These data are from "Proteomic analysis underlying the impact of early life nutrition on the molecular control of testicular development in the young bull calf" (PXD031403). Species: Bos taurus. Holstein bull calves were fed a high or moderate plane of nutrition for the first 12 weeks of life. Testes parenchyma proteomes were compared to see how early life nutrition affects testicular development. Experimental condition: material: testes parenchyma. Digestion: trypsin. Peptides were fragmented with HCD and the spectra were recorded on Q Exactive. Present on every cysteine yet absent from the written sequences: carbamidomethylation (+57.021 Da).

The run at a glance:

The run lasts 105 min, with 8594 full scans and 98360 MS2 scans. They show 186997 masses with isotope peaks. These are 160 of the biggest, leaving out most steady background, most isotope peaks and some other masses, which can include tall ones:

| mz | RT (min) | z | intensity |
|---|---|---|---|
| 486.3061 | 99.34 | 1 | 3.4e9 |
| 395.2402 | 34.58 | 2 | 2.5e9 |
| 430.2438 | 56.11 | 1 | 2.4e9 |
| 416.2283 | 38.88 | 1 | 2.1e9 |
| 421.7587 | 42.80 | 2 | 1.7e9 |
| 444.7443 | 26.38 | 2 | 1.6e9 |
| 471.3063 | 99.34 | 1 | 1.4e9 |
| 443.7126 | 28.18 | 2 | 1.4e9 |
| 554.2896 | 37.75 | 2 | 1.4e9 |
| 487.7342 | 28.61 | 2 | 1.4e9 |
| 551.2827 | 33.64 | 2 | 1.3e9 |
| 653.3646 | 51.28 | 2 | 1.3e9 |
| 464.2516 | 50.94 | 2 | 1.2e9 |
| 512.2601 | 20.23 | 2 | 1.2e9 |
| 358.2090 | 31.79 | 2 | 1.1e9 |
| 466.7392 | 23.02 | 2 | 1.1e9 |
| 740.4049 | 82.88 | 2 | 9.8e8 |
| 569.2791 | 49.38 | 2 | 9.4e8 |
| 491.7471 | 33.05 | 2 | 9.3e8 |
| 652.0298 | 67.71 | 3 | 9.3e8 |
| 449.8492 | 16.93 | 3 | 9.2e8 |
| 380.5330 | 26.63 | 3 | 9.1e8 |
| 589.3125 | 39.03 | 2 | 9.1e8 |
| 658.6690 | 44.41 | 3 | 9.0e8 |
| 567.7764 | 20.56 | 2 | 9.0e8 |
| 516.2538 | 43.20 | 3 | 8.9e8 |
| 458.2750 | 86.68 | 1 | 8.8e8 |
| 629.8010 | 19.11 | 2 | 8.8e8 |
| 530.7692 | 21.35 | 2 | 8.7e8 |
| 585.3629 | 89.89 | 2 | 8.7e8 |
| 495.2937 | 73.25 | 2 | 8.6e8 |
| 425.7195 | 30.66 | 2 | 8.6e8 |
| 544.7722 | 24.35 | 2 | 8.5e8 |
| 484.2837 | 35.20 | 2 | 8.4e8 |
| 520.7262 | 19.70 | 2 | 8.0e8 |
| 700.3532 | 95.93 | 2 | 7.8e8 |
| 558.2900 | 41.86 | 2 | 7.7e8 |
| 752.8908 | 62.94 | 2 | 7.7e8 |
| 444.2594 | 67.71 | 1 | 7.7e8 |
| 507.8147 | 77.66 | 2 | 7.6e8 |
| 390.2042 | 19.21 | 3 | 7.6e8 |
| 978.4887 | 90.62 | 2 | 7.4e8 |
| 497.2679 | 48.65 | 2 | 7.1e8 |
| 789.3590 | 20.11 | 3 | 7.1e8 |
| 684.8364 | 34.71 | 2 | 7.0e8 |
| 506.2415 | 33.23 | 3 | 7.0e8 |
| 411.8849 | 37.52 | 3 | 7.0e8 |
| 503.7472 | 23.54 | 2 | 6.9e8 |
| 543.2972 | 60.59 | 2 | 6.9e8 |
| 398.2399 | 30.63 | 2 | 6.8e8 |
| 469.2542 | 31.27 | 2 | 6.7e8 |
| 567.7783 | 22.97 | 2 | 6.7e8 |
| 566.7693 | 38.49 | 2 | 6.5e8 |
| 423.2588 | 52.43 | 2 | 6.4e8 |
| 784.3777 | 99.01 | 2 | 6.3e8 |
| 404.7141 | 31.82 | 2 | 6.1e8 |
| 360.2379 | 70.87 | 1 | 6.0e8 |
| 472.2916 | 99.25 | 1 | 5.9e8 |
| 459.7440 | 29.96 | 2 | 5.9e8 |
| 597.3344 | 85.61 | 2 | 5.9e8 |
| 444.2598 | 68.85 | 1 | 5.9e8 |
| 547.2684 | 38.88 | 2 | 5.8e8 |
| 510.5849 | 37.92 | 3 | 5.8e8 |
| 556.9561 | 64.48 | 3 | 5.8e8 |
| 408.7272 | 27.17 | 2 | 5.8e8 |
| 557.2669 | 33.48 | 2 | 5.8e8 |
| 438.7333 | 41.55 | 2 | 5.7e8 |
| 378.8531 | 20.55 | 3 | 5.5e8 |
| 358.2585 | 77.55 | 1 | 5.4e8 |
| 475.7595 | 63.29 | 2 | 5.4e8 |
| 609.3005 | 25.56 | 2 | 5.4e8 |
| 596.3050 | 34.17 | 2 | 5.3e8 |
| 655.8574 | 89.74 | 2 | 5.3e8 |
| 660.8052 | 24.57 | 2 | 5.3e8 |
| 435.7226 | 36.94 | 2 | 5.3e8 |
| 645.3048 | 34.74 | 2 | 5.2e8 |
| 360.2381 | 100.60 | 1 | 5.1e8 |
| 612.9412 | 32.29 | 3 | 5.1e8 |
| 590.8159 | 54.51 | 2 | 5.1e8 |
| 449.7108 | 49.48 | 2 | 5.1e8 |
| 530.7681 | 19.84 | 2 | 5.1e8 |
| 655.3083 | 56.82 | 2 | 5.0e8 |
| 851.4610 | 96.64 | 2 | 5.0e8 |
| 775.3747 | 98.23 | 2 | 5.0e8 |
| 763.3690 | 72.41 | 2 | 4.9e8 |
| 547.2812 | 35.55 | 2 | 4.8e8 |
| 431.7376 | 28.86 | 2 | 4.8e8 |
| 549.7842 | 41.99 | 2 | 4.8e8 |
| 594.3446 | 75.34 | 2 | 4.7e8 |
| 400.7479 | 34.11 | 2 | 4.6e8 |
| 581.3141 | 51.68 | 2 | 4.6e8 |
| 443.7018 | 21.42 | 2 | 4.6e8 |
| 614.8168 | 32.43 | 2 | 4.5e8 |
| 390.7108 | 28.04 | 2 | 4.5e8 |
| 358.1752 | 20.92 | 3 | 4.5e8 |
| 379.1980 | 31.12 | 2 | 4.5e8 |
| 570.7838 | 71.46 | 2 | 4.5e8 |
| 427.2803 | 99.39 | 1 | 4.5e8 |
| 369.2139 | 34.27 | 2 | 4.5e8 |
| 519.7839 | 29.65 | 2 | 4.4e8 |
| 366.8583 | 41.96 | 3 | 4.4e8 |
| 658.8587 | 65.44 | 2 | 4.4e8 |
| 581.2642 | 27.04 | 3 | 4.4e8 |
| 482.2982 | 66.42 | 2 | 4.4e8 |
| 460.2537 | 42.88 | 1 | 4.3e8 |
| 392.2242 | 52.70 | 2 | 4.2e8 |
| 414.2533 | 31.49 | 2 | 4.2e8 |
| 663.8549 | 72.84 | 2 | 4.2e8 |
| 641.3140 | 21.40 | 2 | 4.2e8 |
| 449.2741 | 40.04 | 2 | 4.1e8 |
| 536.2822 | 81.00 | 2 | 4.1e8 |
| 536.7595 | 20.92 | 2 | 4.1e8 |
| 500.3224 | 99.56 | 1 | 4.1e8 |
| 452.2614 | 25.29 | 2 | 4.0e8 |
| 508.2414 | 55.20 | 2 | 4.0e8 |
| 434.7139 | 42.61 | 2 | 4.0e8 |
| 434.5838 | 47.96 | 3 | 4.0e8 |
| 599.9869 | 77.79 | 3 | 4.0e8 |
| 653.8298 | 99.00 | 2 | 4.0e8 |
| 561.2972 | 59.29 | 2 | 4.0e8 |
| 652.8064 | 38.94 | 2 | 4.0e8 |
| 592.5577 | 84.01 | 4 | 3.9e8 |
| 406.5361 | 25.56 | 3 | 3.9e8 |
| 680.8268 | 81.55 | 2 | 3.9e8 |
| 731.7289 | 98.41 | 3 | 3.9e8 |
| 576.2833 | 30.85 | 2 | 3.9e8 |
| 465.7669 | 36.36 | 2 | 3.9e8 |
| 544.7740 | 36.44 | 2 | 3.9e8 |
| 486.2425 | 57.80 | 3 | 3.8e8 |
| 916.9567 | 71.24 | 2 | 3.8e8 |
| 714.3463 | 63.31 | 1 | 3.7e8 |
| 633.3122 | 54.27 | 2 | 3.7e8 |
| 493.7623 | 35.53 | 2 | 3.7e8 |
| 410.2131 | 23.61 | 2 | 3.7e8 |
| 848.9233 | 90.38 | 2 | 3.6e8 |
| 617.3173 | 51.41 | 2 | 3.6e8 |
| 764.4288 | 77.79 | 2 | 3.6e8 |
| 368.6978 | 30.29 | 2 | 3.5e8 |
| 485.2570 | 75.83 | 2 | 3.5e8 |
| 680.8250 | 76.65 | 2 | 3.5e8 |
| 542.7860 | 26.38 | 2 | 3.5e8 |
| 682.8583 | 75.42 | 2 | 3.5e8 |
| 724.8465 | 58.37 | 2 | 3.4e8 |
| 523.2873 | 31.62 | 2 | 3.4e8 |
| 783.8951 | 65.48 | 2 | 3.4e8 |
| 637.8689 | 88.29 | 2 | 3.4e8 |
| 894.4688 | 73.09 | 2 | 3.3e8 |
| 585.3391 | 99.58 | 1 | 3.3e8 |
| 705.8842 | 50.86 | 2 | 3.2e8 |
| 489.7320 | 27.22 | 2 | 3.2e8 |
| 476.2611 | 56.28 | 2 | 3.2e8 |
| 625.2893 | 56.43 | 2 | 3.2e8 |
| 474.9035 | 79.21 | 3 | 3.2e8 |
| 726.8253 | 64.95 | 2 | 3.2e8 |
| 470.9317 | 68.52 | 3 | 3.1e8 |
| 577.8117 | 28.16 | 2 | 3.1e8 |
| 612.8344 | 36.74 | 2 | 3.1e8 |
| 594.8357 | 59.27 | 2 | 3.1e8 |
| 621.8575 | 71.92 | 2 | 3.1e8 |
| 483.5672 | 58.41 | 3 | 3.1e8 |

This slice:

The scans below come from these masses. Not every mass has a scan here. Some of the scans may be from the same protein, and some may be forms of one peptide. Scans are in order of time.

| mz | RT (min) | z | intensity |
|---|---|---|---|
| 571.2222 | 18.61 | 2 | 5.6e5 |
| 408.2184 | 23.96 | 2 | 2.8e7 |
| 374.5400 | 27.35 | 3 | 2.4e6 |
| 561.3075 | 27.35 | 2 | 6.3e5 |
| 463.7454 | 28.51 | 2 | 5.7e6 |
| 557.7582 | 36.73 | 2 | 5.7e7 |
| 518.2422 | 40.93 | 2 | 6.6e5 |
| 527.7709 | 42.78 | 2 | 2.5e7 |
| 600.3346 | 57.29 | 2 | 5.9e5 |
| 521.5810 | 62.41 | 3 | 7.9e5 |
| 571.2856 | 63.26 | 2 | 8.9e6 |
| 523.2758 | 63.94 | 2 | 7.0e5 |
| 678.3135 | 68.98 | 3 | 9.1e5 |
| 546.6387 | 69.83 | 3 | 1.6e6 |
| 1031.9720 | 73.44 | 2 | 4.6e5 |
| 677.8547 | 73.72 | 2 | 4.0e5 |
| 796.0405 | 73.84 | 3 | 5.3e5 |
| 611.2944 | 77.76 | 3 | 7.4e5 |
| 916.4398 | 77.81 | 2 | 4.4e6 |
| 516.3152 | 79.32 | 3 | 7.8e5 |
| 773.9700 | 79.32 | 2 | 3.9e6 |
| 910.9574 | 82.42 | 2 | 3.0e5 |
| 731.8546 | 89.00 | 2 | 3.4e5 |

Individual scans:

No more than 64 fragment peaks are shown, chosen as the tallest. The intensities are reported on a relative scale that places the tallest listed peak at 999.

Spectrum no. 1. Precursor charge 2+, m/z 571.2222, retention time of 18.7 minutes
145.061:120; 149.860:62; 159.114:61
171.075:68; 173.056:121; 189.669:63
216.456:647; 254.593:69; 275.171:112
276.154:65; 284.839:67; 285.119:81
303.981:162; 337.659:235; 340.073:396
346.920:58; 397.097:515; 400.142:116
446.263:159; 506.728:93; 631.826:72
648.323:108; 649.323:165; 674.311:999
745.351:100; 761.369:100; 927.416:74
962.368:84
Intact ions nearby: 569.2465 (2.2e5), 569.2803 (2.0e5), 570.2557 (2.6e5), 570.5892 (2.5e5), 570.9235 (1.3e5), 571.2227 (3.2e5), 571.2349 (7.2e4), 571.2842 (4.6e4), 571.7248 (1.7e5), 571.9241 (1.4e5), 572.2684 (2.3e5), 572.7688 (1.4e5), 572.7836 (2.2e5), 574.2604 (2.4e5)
Peak labels: none made
Candidates, best first: no peptide assigned

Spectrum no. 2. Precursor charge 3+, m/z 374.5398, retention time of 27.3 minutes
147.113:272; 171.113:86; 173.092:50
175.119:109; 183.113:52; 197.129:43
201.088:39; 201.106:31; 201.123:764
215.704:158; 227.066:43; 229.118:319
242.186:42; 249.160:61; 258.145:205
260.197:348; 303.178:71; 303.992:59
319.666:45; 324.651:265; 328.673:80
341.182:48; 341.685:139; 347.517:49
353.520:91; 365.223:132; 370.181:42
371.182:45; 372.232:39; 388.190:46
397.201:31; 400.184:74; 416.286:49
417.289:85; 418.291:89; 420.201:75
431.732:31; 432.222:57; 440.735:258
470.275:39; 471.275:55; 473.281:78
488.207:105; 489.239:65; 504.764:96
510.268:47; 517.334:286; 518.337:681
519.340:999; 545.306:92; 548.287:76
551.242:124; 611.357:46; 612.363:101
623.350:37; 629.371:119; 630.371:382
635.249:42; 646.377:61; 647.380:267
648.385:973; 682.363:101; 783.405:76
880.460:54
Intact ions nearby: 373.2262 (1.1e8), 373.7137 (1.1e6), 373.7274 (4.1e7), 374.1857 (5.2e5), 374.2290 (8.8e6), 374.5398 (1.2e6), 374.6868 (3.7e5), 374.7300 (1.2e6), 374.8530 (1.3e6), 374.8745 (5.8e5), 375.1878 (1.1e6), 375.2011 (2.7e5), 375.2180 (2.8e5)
Peak labels: 175.12: y1 +R, 303.18: y2 +Q, 432.22: y3 +E, 545.31: y4 +L, 682.36: y5 +H, 341.69: y5++, 783.41: y6 +T, 880.46: y7 +P, 440.74: y7++, 504.76: y9++ +GA, 171.11: b2 +IG, 431.73: y7-H2O++
Candidates, best first: {"IGAPTHLEQR": "highly likely"}
Protein: Basement membrane-specific heparan sulfate proteoglycan core protein (HSPG2, A0AAA9TDR0)

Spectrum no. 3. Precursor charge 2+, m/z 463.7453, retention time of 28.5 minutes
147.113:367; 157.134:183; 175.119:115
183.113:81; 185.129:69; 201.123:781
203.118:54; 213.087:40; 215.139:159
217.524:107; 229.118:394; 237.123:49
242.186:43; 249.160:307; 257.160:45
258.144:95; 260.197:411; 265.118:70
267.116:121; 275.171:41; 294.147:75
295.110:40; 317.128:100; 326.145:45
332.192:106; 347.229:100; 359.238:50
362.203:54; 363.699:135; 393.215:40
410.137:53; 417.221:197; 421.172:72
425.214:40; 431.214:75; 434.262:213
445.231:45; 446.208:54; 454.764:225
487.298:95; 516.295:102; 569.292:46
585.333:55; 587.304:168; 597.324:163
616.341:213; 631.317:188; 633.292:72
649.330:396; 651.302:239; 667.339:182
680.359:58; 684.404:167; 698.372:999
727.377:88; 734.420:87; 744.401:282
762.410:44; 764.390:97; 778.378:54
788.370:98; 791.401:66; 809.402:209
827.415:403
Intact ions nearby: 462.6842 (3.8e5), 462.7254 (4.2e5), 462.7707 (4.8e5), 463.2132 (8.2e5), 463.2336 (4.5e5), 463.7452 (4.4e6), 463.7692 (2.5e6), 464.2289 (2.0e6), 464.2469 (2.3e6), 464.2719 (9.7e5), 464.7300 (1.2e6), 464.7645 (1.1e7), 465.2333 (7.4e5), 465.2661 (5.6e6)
Peak labels: 147.11: y1 +K, 260.20: y2 +L, 347.23: y3 +S, 434.26: y4 +S, 597.32: y5 +Y, 698.37: y6 +T, 827.42: y7 +E, 229.12: b2 +VE, 242.19: y2-H2O, 680.36: y6-H2O, 809.40: y7-H2O, 201.12: a2, 237.12: internal TY-CO, 265.12: internal TY
Candidates, best first: {"VETYSSLK": "almost certain"}
Protein: Zinc finger C3HC-type containing 1 (ZC3HC1, Q3SZH2)

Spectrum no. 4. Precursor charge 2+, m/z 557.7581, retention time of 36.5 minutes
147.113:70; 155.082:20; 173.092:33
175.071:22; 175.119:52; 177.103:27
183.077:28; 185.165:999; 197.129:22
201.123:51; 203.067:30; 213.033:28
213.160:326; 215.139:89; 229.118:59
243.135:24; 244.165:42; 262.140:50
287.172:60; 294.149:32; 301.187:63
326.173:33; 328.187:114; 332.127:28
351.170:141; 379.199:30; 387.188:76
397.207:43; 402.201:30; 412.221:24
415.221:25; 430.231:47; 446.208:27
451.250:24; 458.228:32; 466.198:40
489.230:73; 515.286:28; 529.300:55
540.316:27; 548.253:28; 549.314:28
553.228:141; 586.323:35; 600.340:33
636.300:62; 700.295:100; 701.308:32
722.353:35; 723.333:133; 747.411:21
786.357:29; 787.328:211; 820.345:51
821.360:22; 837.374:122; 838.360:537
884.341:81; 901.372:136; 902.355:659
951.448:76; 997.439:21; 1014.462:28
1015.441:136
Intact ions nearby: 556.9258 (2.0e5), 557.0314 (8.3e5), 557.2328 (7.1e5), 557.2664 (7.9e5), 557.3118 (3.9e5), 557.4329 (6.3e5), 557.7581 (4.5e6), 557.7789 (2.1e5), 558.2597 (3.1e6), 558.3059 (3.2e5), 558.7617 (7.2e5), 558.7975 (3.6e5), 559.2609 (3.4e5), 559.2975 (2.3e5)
Peak labels: 147.11: y1 +K, 175.07: b2 +SS, 837.37: b8, 722.35: y6-H2O, 723.33: y6-NH3, 397.21: y7-H2O++
Candidates, best first: {"SSEAYVEAMK": "about even"}
Protein: Growth arrest specific 2 like 1 (GAS2L1, F1MVK6), if the peptide is right
Apparently also in the isolation window: VLDSFSNGM(ox)K (2+, m/z 557.27): 213.16: b2, 294.15: y2, 328.19: b3, 351.17: y3, 415.22: b4, 901.37: y8, 1014.46: y9

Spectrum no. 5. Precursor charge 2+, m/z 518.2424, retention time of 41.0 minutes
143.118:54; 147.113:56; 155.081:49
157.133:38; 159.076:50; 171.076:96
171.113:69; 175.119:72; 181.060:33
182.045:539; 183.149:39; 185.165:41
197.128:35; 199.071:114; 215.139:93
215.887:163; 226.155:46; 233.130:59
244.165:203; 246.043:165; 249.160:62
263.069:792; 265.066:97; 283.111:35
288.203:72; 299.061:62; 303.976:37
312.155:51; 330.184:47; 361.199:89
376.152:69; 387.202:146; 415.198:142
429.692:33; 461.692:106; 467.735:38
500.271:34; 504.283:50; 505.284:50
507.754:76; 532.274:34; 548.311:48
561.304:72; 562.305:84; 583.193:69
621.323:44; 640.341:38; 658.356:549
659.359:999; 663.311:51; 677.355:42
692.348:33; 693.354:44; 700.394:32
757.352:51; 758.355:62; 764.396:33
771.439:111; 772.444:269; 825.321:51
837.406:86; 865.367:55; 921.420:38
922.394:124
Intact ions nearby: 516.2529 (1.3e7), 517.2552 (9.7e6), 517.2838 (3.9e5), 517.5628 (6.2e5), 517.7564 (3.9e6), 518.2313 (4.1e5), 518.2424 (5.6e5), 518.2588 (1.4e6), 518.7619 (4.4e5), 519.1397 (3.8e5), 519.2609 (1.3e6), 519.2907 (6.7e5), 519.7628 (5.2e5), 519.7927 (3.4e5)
Peak labels: 175.12: y1 +R, 288.20: y2 +L, 532.27: y4 +ED, 663.31: y5 +M, 865.37: y7 +SD, 922.39: y8 +G, 171.11: b2 +LG, 143.12: a2
Candidates, best first: {"LGSDMEDLR": "highly likely"}
Protein: Apolipoprotein E (APOE, Q03247)

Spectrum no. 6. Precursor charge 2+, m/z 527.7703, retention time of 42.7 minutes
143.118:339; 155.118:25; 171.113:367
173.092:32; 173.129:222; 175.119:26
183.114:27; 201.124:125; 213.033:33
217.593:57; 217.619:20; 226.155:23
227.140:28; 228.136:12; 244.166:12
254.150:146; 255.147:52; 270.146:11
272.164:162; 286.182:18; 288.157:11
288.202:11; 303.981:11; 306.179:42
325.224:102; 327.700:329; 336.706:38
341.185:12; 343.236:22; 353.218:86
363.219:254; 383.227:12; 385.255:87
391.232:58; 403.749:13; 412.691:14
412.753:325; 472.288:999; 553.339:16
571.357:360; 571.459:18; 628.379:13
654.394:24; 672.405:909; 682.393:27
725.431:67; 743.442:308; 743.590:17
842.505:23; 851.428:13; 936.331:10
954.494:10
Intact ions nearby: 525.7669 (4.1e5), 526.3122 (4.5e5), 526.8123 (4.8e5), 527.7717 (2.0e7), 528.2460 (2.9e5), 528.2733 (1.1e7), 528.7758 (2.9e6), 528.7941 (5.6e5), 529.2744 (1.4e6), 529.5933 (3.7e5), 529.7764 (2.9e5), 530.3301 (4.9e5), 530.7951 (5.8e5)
Peak labels: none made
Candidates, best first: unidentified

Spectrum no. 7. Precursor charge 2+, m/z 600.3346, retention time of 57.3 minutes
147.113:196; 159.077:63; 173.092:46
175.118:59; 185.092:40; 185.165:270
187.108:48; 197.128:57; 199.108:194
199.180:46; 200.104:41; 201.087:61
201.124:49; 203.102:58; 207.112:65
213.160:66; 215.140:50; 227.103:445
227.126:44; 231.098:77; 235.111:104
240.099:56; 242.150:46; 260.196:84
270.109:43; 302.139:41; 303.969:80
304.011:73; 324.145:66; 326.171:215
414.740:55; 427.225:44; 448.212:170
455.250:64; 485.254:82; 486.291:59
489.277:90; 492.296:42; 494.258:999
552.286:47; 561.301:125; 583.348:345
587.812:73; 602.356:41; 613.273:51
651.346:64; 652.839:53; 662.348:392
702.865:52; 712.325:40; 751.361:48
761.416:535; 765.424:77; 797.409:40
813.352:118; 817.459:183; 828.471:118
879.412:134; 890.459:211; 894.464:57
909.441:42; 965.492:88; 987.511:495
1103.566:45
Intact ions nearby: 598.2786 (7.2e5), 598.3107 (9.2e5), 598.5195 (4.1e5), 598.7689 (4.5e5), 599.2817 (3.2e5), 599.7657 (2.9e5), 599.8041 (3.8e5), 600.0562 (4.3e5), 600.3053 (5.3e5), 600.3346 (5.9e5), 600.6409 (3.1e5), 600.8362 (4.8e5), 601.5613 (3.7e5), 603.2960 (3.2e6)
Peak labels: 175.12: y1 +R, 448.21: y4 +SGE, 561.30: y5 +L, 662.35: y6 +T, 761.42: y7 +V, 890.46: y8 +E, 987.51: y9 +P, 494.26: y9++, 213.16: b2 +LV, 485.25: y9-H2O++, 185.17: a2, 197.13: internal VP, 199.11: internal PE-CO, 201.12: internal VT, 215.14: internal TL, 227.10: internal PE, 326.17: internal VPE
Candidates, best first: {"LVPEVTLSGER": "almost certain"}
Protein: Integrin alpha-7 (ITGA7, A0AAA9TPF9)
Apparently also in the isolation window: APHWTSAQLTEASAQPHPPEIK (4+, m/z 599.81): 147.11: y1, 260.20: y2, 486.29: y4, 583.35: y5, 817.46: y7, 879.41: b8

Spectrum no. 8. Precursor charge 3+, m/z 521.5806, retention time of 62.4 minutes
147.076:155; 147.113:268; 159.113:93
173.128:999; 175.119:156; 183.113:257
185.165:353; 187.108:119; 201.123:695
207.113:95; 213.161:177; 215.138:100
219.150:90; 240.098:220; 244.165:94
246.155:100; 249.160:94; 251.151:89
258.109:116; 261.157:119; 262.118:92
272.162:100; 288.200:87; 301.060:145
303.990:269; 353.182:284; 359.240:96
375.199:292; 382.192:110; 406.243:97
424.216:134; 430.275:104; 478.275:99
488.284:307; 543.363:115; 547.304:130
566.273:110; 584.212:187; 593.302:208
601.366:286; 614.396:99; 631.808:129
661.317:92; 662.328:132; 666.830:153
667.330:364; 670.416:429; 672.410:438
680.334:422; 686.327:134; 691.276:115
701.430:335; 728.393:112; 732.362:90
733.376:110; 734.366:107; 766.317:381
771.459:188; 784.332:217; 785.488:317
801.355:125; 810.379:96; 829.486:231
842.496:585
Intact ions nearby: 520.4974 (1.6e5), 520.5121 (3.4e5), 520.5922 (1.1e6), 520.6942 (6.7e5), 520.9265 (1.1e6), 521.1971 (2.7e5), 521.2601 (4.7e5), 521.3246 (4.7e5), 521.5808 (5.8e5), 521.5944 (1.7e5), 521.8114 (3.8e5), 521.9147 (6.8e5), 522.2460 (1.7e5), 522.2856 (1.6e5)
Peak labels: 147.11: y1 +K, 261.16: y2 +N, 375.20: y3 +N, 593.30: y5 +AF, 680.33: y6 +S, 584.21: b5, 784.33: b7 +LS, 662.33: y6-H2O, 766.32: b7-H2O
Candidates, best first: {"DMEHALSVSAFNNK": "almost certain"}
Protein: Torsin-1A (TOR1A, A0A3Q1MQM0)
Apparently also in the isolation window: VLQSALAAIR (2+, m/z 521.32): 175.12: y1, 213.16: b2, 288.20: y2, 359.24: y3, 430.28: y4, 543.36: y5, 614.40: y6, 701.43: y7, 829.49: y8

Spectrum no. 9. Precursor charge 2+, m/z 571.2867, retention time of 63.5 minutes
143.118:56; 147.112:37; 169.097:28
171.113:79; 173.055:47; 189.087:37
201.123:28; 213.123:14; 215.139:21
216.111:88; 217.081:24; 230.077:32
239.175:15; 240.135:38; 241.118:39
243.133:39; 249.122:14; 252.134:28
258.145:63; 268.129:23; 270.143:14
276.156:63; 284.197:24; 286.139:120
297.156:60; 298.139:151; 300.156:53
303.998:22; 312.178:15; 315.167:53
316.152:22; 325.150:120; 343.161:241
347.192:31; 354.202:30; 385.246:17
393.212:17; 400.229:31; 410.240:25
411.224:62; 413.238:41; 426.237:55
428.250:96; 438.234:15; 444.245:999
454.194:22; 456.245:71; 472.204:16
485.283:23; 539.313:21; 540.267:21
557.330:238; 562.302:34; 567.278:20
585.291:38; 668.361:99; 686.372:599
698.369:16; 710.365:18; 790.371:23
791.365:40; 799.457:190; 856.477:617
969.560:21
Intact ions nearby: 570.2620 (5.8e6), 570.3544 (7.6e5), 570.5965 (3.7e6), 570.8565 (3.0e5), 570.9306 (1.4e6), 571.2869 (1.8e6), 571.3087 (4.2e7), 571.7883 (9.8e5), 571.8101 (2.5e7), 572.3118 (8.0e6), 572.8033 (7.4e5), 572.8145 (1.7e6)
Peak labels: none made
Candidates, best first: not identified

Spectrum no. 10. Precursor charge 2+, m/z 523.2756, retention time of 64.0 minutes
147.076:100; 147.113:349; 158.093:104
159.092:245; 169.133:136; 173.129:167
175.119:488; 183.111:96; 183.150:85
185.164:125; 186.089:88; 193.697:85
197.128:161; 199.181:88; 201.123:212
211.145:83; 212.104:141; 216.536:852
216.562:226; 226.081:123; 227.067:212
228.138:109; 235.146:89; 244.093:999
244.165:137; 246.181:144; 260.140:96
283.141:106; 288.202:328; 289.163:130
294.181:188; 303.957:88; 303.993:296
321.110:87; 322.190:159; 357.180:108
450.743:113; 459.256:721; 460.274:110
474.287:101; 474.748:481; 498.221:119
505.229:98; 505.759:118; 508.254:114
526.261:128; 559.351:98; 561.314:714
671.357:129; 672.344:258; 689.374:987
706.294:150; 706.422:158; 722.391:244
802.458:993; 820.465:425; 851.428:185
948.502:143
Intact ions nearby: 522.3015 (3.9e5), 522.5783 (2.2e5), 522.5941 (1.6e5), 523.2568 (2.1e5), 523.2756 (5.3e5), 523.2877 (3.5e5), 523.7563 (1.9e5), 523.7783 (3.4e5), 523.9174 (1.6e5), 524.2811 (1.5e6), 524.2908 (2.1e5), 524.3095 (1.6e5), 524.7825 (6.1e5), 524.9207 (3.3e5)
Peak labels: 175.12: y1 +R, 288.20: y2 +I, 474.29: y3 +W, 561.31: y4 +S, 689.37: y5 +Q, 802.46: y6 +L, 244.09: b2 +DQ, 357.18: b3 +L, 158.09: y1-NH3, 671.36: y5-H2O, 672.34: y5-NH3, 226.08: b2-H2O, 227.07: b2-NH3, 159.09: W immonium
Candidates, best first: {"DQLQSWIR": "almost certain"}
Protein: Torsin-1A (TOR1A, A0A3Q1MQM0)

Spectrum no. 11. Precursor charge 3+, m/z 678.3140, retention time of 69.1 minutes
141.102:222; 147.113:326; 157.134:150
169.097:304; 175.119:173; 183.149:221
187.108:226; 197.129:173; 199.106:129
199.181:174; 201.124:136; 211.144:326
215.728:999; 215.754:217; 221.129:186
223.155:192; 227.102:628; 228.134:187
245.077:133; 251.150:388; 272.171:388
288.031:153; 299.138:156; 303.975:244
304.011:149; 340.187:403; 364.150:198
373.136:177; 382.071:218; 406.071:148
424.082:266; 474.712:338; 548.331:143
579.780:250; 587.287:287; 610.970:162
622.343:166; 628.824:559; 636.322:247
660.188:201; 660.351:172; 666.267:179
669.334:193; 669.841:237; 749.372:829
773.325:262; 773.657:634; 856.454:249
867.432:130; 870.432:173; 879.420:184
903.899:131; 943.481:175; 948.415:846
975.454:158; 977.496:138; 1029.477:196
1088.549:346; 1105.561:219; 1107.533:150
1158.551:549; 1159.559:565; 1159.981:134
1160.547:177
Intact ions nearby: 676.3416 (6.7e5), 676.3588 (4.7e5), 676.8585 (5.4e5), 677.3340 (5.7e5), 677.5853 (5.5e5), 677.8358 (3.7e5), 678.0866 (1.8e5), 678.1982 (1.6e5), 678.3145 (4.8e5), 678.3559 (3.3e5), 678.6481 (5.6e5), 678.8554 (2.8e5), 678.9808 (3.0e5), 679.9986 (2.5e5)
Peak labels: 175.12: y1 +R, 948.42: y8, 474.71: y8++, 1158.55: y10 +PI, 579.78: y10++, 636.32: y11++ +L, 749.37: y13++ +PE, 373.14: b4, 340.19: internal PEL, 1159.56: y10 isotope
Candidates, best first: {"GAEDYPELPIPHSYSSDR": "highly likely"}
Protein: Sorbin and SH3 domain containing 2 (SORBS2, A0AAA9TK61)

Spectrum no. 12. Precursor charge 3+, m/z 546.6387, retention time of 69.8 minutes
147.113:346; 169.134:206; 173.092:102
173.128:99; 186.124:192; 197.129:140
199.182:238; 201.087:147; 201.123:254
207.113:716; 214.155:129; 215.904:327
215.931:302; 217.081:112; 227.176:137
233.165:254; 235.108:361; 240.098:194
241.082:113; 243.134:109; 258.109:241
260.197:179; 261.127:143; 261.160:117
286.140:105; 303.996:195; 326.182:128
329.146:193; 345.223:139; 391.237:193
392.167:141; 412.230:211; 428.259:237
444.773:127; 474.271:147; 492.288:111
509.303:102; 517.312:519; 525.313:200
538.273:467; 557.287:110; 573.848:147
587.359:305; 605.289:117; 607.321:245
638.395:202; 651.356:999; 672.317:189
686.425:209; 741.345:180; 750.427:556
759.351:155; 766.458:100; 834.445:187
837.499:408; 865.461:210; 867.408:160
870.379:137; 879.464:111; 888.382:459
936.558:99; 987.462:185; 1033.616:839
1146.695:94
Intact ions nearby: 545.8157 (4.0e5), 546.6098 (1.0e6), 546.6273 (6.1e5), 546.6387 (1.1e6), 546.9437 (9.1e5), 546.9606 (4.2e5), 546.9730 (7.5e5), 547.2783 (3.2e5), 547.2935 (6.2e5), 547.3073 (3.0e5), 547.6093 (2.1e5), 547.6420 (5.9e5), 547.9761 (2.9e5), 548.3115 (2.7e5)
Peak labels: 147.11: y1 +K, 412.23: y3 +HQ, 525.31: y4 +I, 638.40: y5 +I, 766.46: y6 +Q, 837.50: y7 +A, 936.56: y8 +V, 1033.62: y9 +P, 517.31: y9++, 1146.70: y10 +L, 573.85: y10++, 235.11: b2 +YA, 605.29: b5 +EQL, 207.11: a2, 329.15: internal AEQ, 509.30: internal PVAQI
Candidates, best first: {"YAEQLPVAQIIHQK": "almost certain"}
Protein: GPI-anchor transamidase (PIGK, Q3MHZ7)

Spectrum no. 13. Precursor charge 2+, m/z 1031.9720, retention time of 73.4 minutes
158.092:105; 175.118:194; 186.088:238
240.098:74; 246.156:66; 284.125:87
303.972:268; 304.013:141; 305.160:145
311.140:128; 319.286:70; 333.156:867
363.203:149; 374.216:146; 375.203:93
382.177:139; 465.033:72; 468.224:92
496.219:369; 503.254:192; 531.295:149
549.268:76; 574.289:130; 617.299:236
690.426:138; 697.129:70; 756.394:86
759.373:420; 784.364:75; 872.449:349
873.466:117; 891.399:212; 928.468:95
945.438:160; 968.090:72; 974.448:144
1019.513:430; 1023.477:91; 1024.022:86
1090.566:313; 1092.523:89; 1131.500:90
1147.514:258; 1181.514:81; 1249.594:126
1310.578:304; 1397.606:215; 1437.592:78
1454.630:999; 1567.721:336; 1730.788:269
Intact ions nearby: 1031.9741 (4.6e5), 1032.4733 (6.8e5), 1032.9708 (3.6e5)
Peak labels: 175.12: y1 +R, 374.22: y3 +AQ, 503.25: y4 +E, 891.40: y7 +CIN(deam), 1147.51: y9 +QQ, 1310.58: y10 +Y, 1397.61: y11 +S, 1454.63: y12 +G, 1567.72: y13 +I, 784.36: y13++, 1730.79: y14 +Y, 186.09: b2 +NA, 333.16: b3 +F, 496.22: b4 +Y, 1437.59: y12-NH3, 158.09: a2, 305.16: a3, 468.22: a4, 311.14: internal FY, 382.18: internal AFY
Candidates, best first: {"NAFYIGSYQQCIN(deam)EAQR": "more likely than not", "NAFYIGSYQ(deam)QCINEAQR": "less likely", "NAFYIGSYQQ(deam)CINEAQR": "less likely"}
The peaks do not settle the modification site.
Protein: Coatomer subunit epsilon (COPE, Q28104)

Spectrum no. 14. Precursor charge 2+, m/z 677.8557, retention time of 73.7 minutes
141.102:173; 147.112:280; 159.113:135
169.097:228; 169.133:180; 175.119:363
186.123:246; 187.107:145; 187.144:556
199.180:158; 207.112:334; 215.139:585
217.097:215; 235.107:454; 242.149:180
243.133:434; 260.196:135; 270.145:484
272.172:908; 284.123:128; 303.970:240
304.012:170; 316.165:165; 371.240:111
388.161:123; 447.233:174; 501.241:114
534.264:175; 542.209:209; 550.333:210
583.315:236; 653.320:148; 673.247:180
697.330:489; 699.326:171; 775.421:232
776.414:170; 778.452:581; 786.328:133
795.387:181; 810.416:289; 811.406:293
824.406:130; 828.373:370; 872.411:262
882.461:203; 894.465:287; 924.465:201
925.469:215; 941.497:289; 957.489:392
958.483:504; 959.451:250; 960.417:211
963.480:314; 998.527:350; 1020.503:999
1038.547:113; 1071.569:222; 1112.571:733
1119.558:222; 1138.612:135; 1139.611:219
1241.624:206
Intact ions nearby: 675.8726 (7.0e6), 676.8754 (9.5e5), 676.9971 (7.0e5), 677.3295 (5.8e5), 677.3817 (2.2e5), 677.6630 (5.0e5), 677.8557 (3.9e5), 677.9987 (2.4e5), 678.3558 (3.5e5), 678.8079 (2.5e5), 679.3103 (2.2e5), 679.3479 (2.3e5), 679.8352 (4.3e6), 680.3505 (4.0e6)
Peak labels: 175.12: y1 +R, 550.33: y4 +YLV, 998.53: y8, 1112.57: y9 +N, 1241.62: y10 +E, 243.13: b2 +IE, 215.14: a2
Candidates, best first: {"IENGYVEYLVR": "almost certain"}
Protein: Haptoglobin (HP, Q2TBU0)

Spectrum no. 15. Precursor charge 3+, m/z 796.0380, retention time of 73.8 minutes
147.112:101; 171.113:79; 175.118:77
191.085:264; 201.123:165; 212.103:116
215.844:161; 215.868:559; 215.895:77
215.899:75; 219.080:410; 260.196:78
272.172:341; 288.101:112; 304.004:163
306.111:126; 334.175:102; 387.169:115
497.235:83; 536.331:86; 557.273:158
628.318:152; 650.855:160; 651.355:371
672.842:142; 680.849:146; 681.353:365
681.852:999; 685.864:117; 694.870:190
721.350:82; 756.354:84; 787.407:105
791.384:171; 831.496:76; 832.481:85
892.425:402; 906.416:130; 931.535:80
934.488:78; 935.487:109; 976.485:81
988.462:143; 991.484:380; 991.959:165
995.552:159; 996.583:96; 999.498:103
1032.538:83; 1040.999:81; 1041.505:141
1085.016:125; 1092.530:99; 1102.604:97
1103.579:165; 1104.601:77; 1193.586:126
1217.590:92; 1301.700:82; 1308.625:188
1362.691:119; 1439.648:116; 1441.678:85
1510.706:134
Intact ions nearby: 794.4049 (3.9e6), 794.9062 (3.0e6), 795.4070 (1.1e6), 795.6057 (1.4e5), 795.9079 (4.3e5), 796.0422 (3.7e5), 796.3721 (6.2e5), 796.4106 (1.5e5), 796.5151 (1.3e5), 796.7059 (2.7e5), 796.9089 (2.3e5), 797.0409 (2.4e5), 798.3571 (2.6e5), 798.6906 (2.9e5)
Peak labels: 175.12: y1 +R, 557.27: y5, 628.32: y6 +A, 791.38: y7 +Y, 892.43: y8 +T, 991.48: y9 +V, 1092.53: y10 +T, 1193.59: y11 +T, 1308.63: y12 +D, 1439.65: y13 +M, 1510.71: y14 +A, 906.42: y17++ +SDV, 1041.00: y20++ +VGL, 219.08: b2 +M(ox)A, 306.11: b3 +S, 288.10: b3-H2O, 387.17: b4-H2O, 191.09: a2, 1041.51: y20++ isotope
Candidates, best first: {"M(ox)ASVGLSDVAMDTTVTYATSHGR": "almost certain"}
Protein: Basement membrane-specific heparan sulfate proteoglycan core protein (HSPG2, A0AAA9TDR0)

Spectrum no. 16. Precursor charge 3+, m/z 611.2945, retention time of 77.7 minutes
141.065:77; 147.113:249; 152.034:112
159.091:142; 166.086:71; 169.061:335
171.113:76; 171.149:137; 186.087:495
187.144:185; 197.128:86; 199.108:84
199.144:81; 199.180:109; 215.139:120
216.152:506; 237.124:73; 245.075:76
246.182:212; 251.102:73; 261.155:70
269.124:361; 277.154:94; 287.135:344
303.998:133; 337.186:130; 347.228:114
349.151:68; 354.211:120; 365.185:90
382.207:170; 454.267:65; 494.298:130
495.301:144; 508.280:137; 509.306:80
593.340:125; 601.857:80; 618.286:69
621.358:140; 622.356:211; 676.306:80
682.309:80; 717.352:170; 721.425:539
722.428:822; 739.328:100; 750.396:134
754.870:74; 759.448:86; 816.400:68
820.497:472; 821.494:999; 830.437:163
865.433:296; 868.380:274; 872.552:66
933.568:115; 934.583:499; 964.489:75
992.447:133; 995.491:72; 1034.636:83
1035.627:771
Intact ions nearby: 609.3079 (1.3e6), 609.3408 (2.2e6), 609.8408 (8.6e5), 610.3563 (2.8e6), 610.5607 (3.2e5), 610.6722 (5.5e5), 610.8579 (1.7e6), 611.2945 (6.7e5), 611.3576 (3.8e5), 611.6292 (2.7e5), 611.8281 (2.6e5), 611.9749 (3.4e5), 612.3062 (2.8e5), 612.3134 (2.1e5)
Peak labels: 147.11: y1 +K, 246.18: y2 +V, 508.28: y4 +FD, 621.36: y5 +L, 750.40: y6 +E, 865.43: y7 +D, 964.49: y8 +V, 682.31: b9, 739.33: b10 +G, 868.38: b11 +E
Candidates, best first: {"APGPASGGSGEVDELFDVK": "highly likely"}
Protein: Coatomer subunit epsilon (COPE, Q28104)

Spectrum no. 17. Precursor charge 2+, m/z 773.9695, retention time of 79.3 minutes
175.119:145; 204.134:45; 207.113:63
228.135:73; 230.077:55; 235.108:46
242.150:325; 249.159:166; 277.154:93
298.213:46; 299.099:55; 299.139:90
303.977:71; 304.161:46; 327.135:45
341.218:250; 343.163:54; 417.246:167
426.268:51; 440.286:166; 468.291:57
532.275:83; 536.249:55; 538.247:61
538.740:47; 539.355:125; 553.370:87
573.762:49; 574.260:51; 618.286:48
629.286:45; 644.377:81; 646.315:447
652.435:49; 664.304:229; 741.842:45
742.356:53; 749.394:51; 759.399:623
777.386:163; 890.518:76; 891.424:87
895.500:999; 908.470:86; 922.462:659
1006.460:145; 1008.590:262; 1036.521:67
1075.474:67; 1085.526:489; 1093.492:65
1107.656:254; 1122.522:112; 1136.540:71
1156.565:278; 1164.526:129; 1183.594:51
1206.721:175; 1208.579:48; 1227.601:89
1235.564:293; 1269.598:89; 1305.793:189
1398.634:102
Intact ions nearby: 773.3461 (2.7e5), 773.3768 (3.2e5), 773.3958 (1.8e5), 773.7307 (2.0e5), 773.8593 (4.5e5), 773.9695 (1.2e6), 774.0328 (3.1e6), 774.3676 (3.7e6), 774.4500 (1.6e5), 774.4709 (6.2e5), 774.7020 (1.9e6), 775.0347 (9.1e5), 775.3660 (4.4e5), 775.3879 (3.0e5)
Peak labels: 175.12: y1 +R, 468.29: y4 +PPV, 895.50: y9, 1008.59: y10 +L, 1107.66: y11 +V, 1206.72: y12 +V, 1305.79: y13 +V, 242.15: b2 +IQ, 341.22: b3 +V, 440.29: b4 +V, 539.36: b5 +V, 652.44: b6 +L, 298.21: internal VVV, 426.27: internal QVVV
Candidates, best first: {"IQVVVLPGATTPPVR": "almost certain"}
Protein: Basement membrane-specific heparan sulfate proteoglycan core protein (HSPG2, A0AAA9TDR0)
Apparently also in the isolation window: SREYQLNDSAAYYLNDLER (3+, m/z 774.03): 304.16: y2, 417.25: y3, 532.28: y4, 536.25: b4, 646.32: y5, 664.30: b5, 759.40: y6, 777.39: b6, 922.46: y7, 1006.46: b8, 1085.53: y8, 1093.49: b9, 1156.57: y9, 1164.53: b10, 1227.60: y10, 1235.56: b11, 1398.63: b12

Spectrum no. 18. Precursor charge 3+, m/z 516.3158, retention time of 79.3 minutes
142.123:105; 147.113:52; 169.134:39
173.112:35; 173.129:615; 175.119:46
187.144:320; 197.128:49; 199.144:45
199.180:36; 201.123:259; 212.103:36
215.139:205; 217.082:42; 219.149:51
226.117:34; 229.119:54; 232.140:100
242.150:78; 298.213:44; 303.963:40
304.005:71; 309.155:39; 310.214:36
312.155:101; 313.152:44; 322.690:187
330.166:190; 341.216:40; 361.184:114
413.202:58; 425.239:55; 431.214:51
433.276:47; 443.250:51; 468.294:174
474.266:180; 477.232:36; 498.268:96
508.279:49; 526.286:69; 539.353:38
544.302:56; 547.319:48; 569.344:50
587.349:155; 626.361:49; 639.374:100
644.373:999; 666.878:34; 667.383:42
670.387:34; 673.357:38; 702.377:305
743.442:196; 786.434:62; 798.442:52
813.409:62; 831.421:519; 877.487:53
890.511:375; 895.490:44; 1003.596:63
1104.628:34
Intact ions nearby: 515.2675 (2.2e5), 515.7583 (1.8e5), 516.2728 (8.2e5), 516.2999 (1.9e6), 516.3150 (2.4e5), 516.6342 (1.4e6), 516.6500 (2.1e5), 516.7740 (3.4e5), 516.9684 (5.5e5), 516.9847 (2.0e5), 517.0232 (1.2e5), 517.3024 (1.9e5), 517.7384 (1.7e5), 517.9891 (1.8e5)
Same neutral mass as scan 17, at another charge and at about the same time. Recurring here: that scan's b2, b3, b5, y1, y4 and y9.
Peak labels: 175.12: y1 +R, 468.29: y4 +PPV, 569.34: y5 +T, 670.39: y6 +T, 798.44: y8 +GA, 895.49: y9 +P, 242.15: b2 +IQ, 341.22: b3 +V, 539.35: b5 +VV, 877.49: y9-H2O
Candidates, best first: {"IQVVVLPGATTPPVR": "highly likely"}
Protein: Basement membrane-specific heparan sulfate proteoglycan core protein (HSPG2, A0AAA9TDR0)
Apparently also in the isolation window: LTLDTIFVPNTGKK (3+, m/z 516.30): 147.11: y1, 215.14: b2, 433.28: y4, 443.25: b4, 547.32: y5, 644.37: y6, 743.44: y7, 890.51: y8, 1003.60: y9

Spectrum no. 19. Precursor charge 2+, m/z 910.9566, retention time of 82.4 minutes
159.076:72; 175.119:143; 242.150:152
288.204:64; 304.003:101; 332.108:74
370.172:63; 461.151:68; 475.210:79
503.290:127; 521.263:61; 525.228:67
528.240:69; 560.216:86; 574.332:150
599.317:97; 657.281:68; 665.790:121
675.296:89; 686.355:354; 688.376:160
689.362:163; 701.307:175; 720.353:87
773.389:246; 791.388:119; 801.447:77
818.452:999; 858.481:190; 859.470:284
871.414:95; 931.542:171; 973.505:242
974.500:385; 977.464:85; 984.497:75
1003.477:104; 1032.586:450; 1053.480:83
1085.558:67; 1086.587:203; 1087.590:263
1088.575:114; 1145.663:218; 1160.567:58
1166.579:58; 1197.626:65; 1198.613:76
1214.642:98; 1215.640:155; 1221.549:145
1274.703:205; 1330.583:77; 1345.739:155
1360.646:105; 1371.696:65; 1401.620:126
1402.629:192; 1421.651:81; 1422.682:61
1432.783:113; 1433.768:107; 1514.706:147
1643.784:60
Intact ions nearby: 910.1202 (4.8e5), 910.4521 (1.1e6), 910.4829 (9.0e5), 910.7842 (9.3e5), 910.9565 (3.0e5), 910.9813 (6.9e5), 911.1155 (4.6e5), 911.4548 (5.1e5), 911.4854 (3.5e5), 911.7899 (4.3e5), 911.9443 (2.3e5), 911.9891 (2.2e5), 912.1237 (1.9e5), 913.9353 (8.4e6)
Peak labels: none made
Candidates, best first: not identified
Some peaks fit a peptide that may have been co-isolated: SATQSAEITIPVTFQAR (2+, m/z 910.48): 159.08: b2, 175.12: y1, 675.30: b7, 818.45: y7, 931.54: y8, 1032.59: y9, 1145.66: y10, 1274.70: y11, 1345.74: y12, 1432.78: y13

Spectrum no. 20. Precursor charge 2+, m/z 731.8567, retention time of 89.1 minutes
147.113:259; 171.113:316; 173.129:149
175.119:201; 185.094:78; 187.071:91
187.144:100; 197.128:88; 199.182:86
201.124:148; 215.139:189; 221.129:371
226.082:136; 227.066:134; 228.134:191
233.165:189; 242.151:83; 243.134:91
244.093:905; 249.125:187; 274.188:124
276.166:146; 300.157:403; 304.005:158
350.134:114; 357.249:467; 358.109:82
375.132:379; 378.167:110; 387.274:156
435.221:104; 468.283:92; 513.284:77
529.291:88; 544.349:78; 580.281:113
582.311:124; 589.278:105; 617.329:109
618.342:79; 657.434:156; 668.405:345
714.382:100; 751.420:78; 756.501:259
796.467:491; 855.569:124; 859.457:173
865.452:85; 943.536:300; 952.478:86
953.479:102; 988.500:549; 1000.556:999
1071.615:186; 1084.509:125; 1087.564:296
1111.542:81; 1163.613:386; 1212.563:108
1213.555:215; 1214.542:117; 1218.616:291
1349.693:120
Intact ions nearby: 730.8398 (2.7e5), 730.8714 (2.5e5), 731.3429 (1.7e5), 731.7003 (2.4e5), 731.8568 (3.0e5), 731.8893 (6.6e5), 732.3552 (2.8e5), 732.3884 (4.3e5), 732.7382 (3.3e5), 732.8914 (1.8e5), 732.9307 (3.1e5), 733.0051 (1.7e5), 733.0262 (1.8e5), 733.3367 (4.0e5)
Peak labels: 147.11: y1 +K, 357.25: y3 +PL, 617.33: y5 +ME, 859.46: y7 +EL, 988.50: y8 +E, 1087.56: y9 +V, 1218.62: y10 +M, 244.09: b2 +DQ, 375.13: b3 +M, 468.28: y4-H2O, 226.08: b2-H2O, 227.07: b2-NH3, 358.11: b3-NH3
Candidates, best first: {"DQMVEELMEPLK isolated at M+1": "almost certain"}
Protein: GPI-anchor transamidase (PIGK, Q3MHZ7)

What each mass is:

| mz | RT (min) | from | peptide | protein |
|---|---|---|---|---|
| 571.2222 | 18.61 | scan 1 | unlabelled | - |
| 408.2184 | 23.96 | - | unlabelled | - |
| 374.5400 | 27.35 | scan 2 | IGAPTHLEQR | HSPG2 |
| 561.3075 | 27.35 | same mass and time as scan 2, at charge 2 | IGAPTHLEQR | HSPG2 |
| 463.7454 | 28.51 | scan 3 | VETYSSLK | ZC3HC1 |
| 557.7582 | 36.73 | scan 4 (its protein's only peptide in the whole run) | SSEAYVEAMK (only a guess) | GAS2L1, if the peptide is right (rests on one peptide) |
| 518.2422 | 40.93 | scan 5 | LGSDMEDLR | APOE |
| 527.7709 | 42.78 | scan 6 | unlabelled | - |
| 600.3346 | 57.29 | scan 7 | LVPEVTLSGER | ITGA7 |
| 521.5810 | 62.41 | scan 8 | DMEHALSVSAFNNK | TOR1A |
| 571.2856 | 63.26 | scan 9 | unlabelled | - |
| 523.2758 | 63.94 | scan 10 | DQLQSWIR | TOR1A |
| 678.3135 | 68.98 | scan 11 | GAEDYPELPIPHSYSSDR | SORBS2 |
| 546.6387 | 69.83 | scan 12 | YAEQLPVAQIIHQK | PIGK |
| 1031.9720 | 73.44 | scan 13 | NAFYIGSYQQCIN(deam)EAQR (site uncertain) | COPE |
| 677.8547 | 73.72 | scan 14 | IENGYVEYLVR | HP |
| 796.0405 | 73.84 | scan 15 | M(ox)ASVGLSDVAMDTTVTYATSHGR | HSPG2 |
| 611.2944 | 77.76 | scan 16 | APGPASGGSGEVDELFDVK | COPE |
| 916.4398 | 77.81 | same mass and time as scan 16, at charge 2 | APGPASGGSGEVDELFDVK | COPE |
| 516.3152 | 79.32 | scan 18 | IQVVVLPGATTPPVR | HSPG2 |
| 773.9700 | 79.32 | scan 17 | IQVVVLPGATTPPVR | HSPG2 |
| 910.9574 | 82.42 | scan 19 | unlabelled | - |
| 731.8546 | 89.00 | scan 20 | DQMVEELMEPLK isolated at M+1 | PIGK |

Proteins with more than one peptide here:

- Scans 2, 15, 17 and 18: 3 peptides of Basement membrane-specific heparan sulfate proteoglycan core protein (HSPG2, A0AAA9TDR0). These scans cover residues 703-725, 2040-2054 and 3160-3169 of its 4401 residues.
- Scans 8 and 10: 2 peptides of Torsin-1A (TOR1A, A0A3Q1MQM0). These scans cover residues 189-196 and 275-288 of its 372 residues.
- Scans 12 and 20: 2 peptides of GPI-anchor transamidase (PIGK, Q3MHZ7). These scans cover residues 333-358 of its 395 residues.
- Scans 13 and 16: 2 peptides of Coatomer subunit epsilon (COPE, Q28104). These scans cover residues 5-40 of its 308 residues.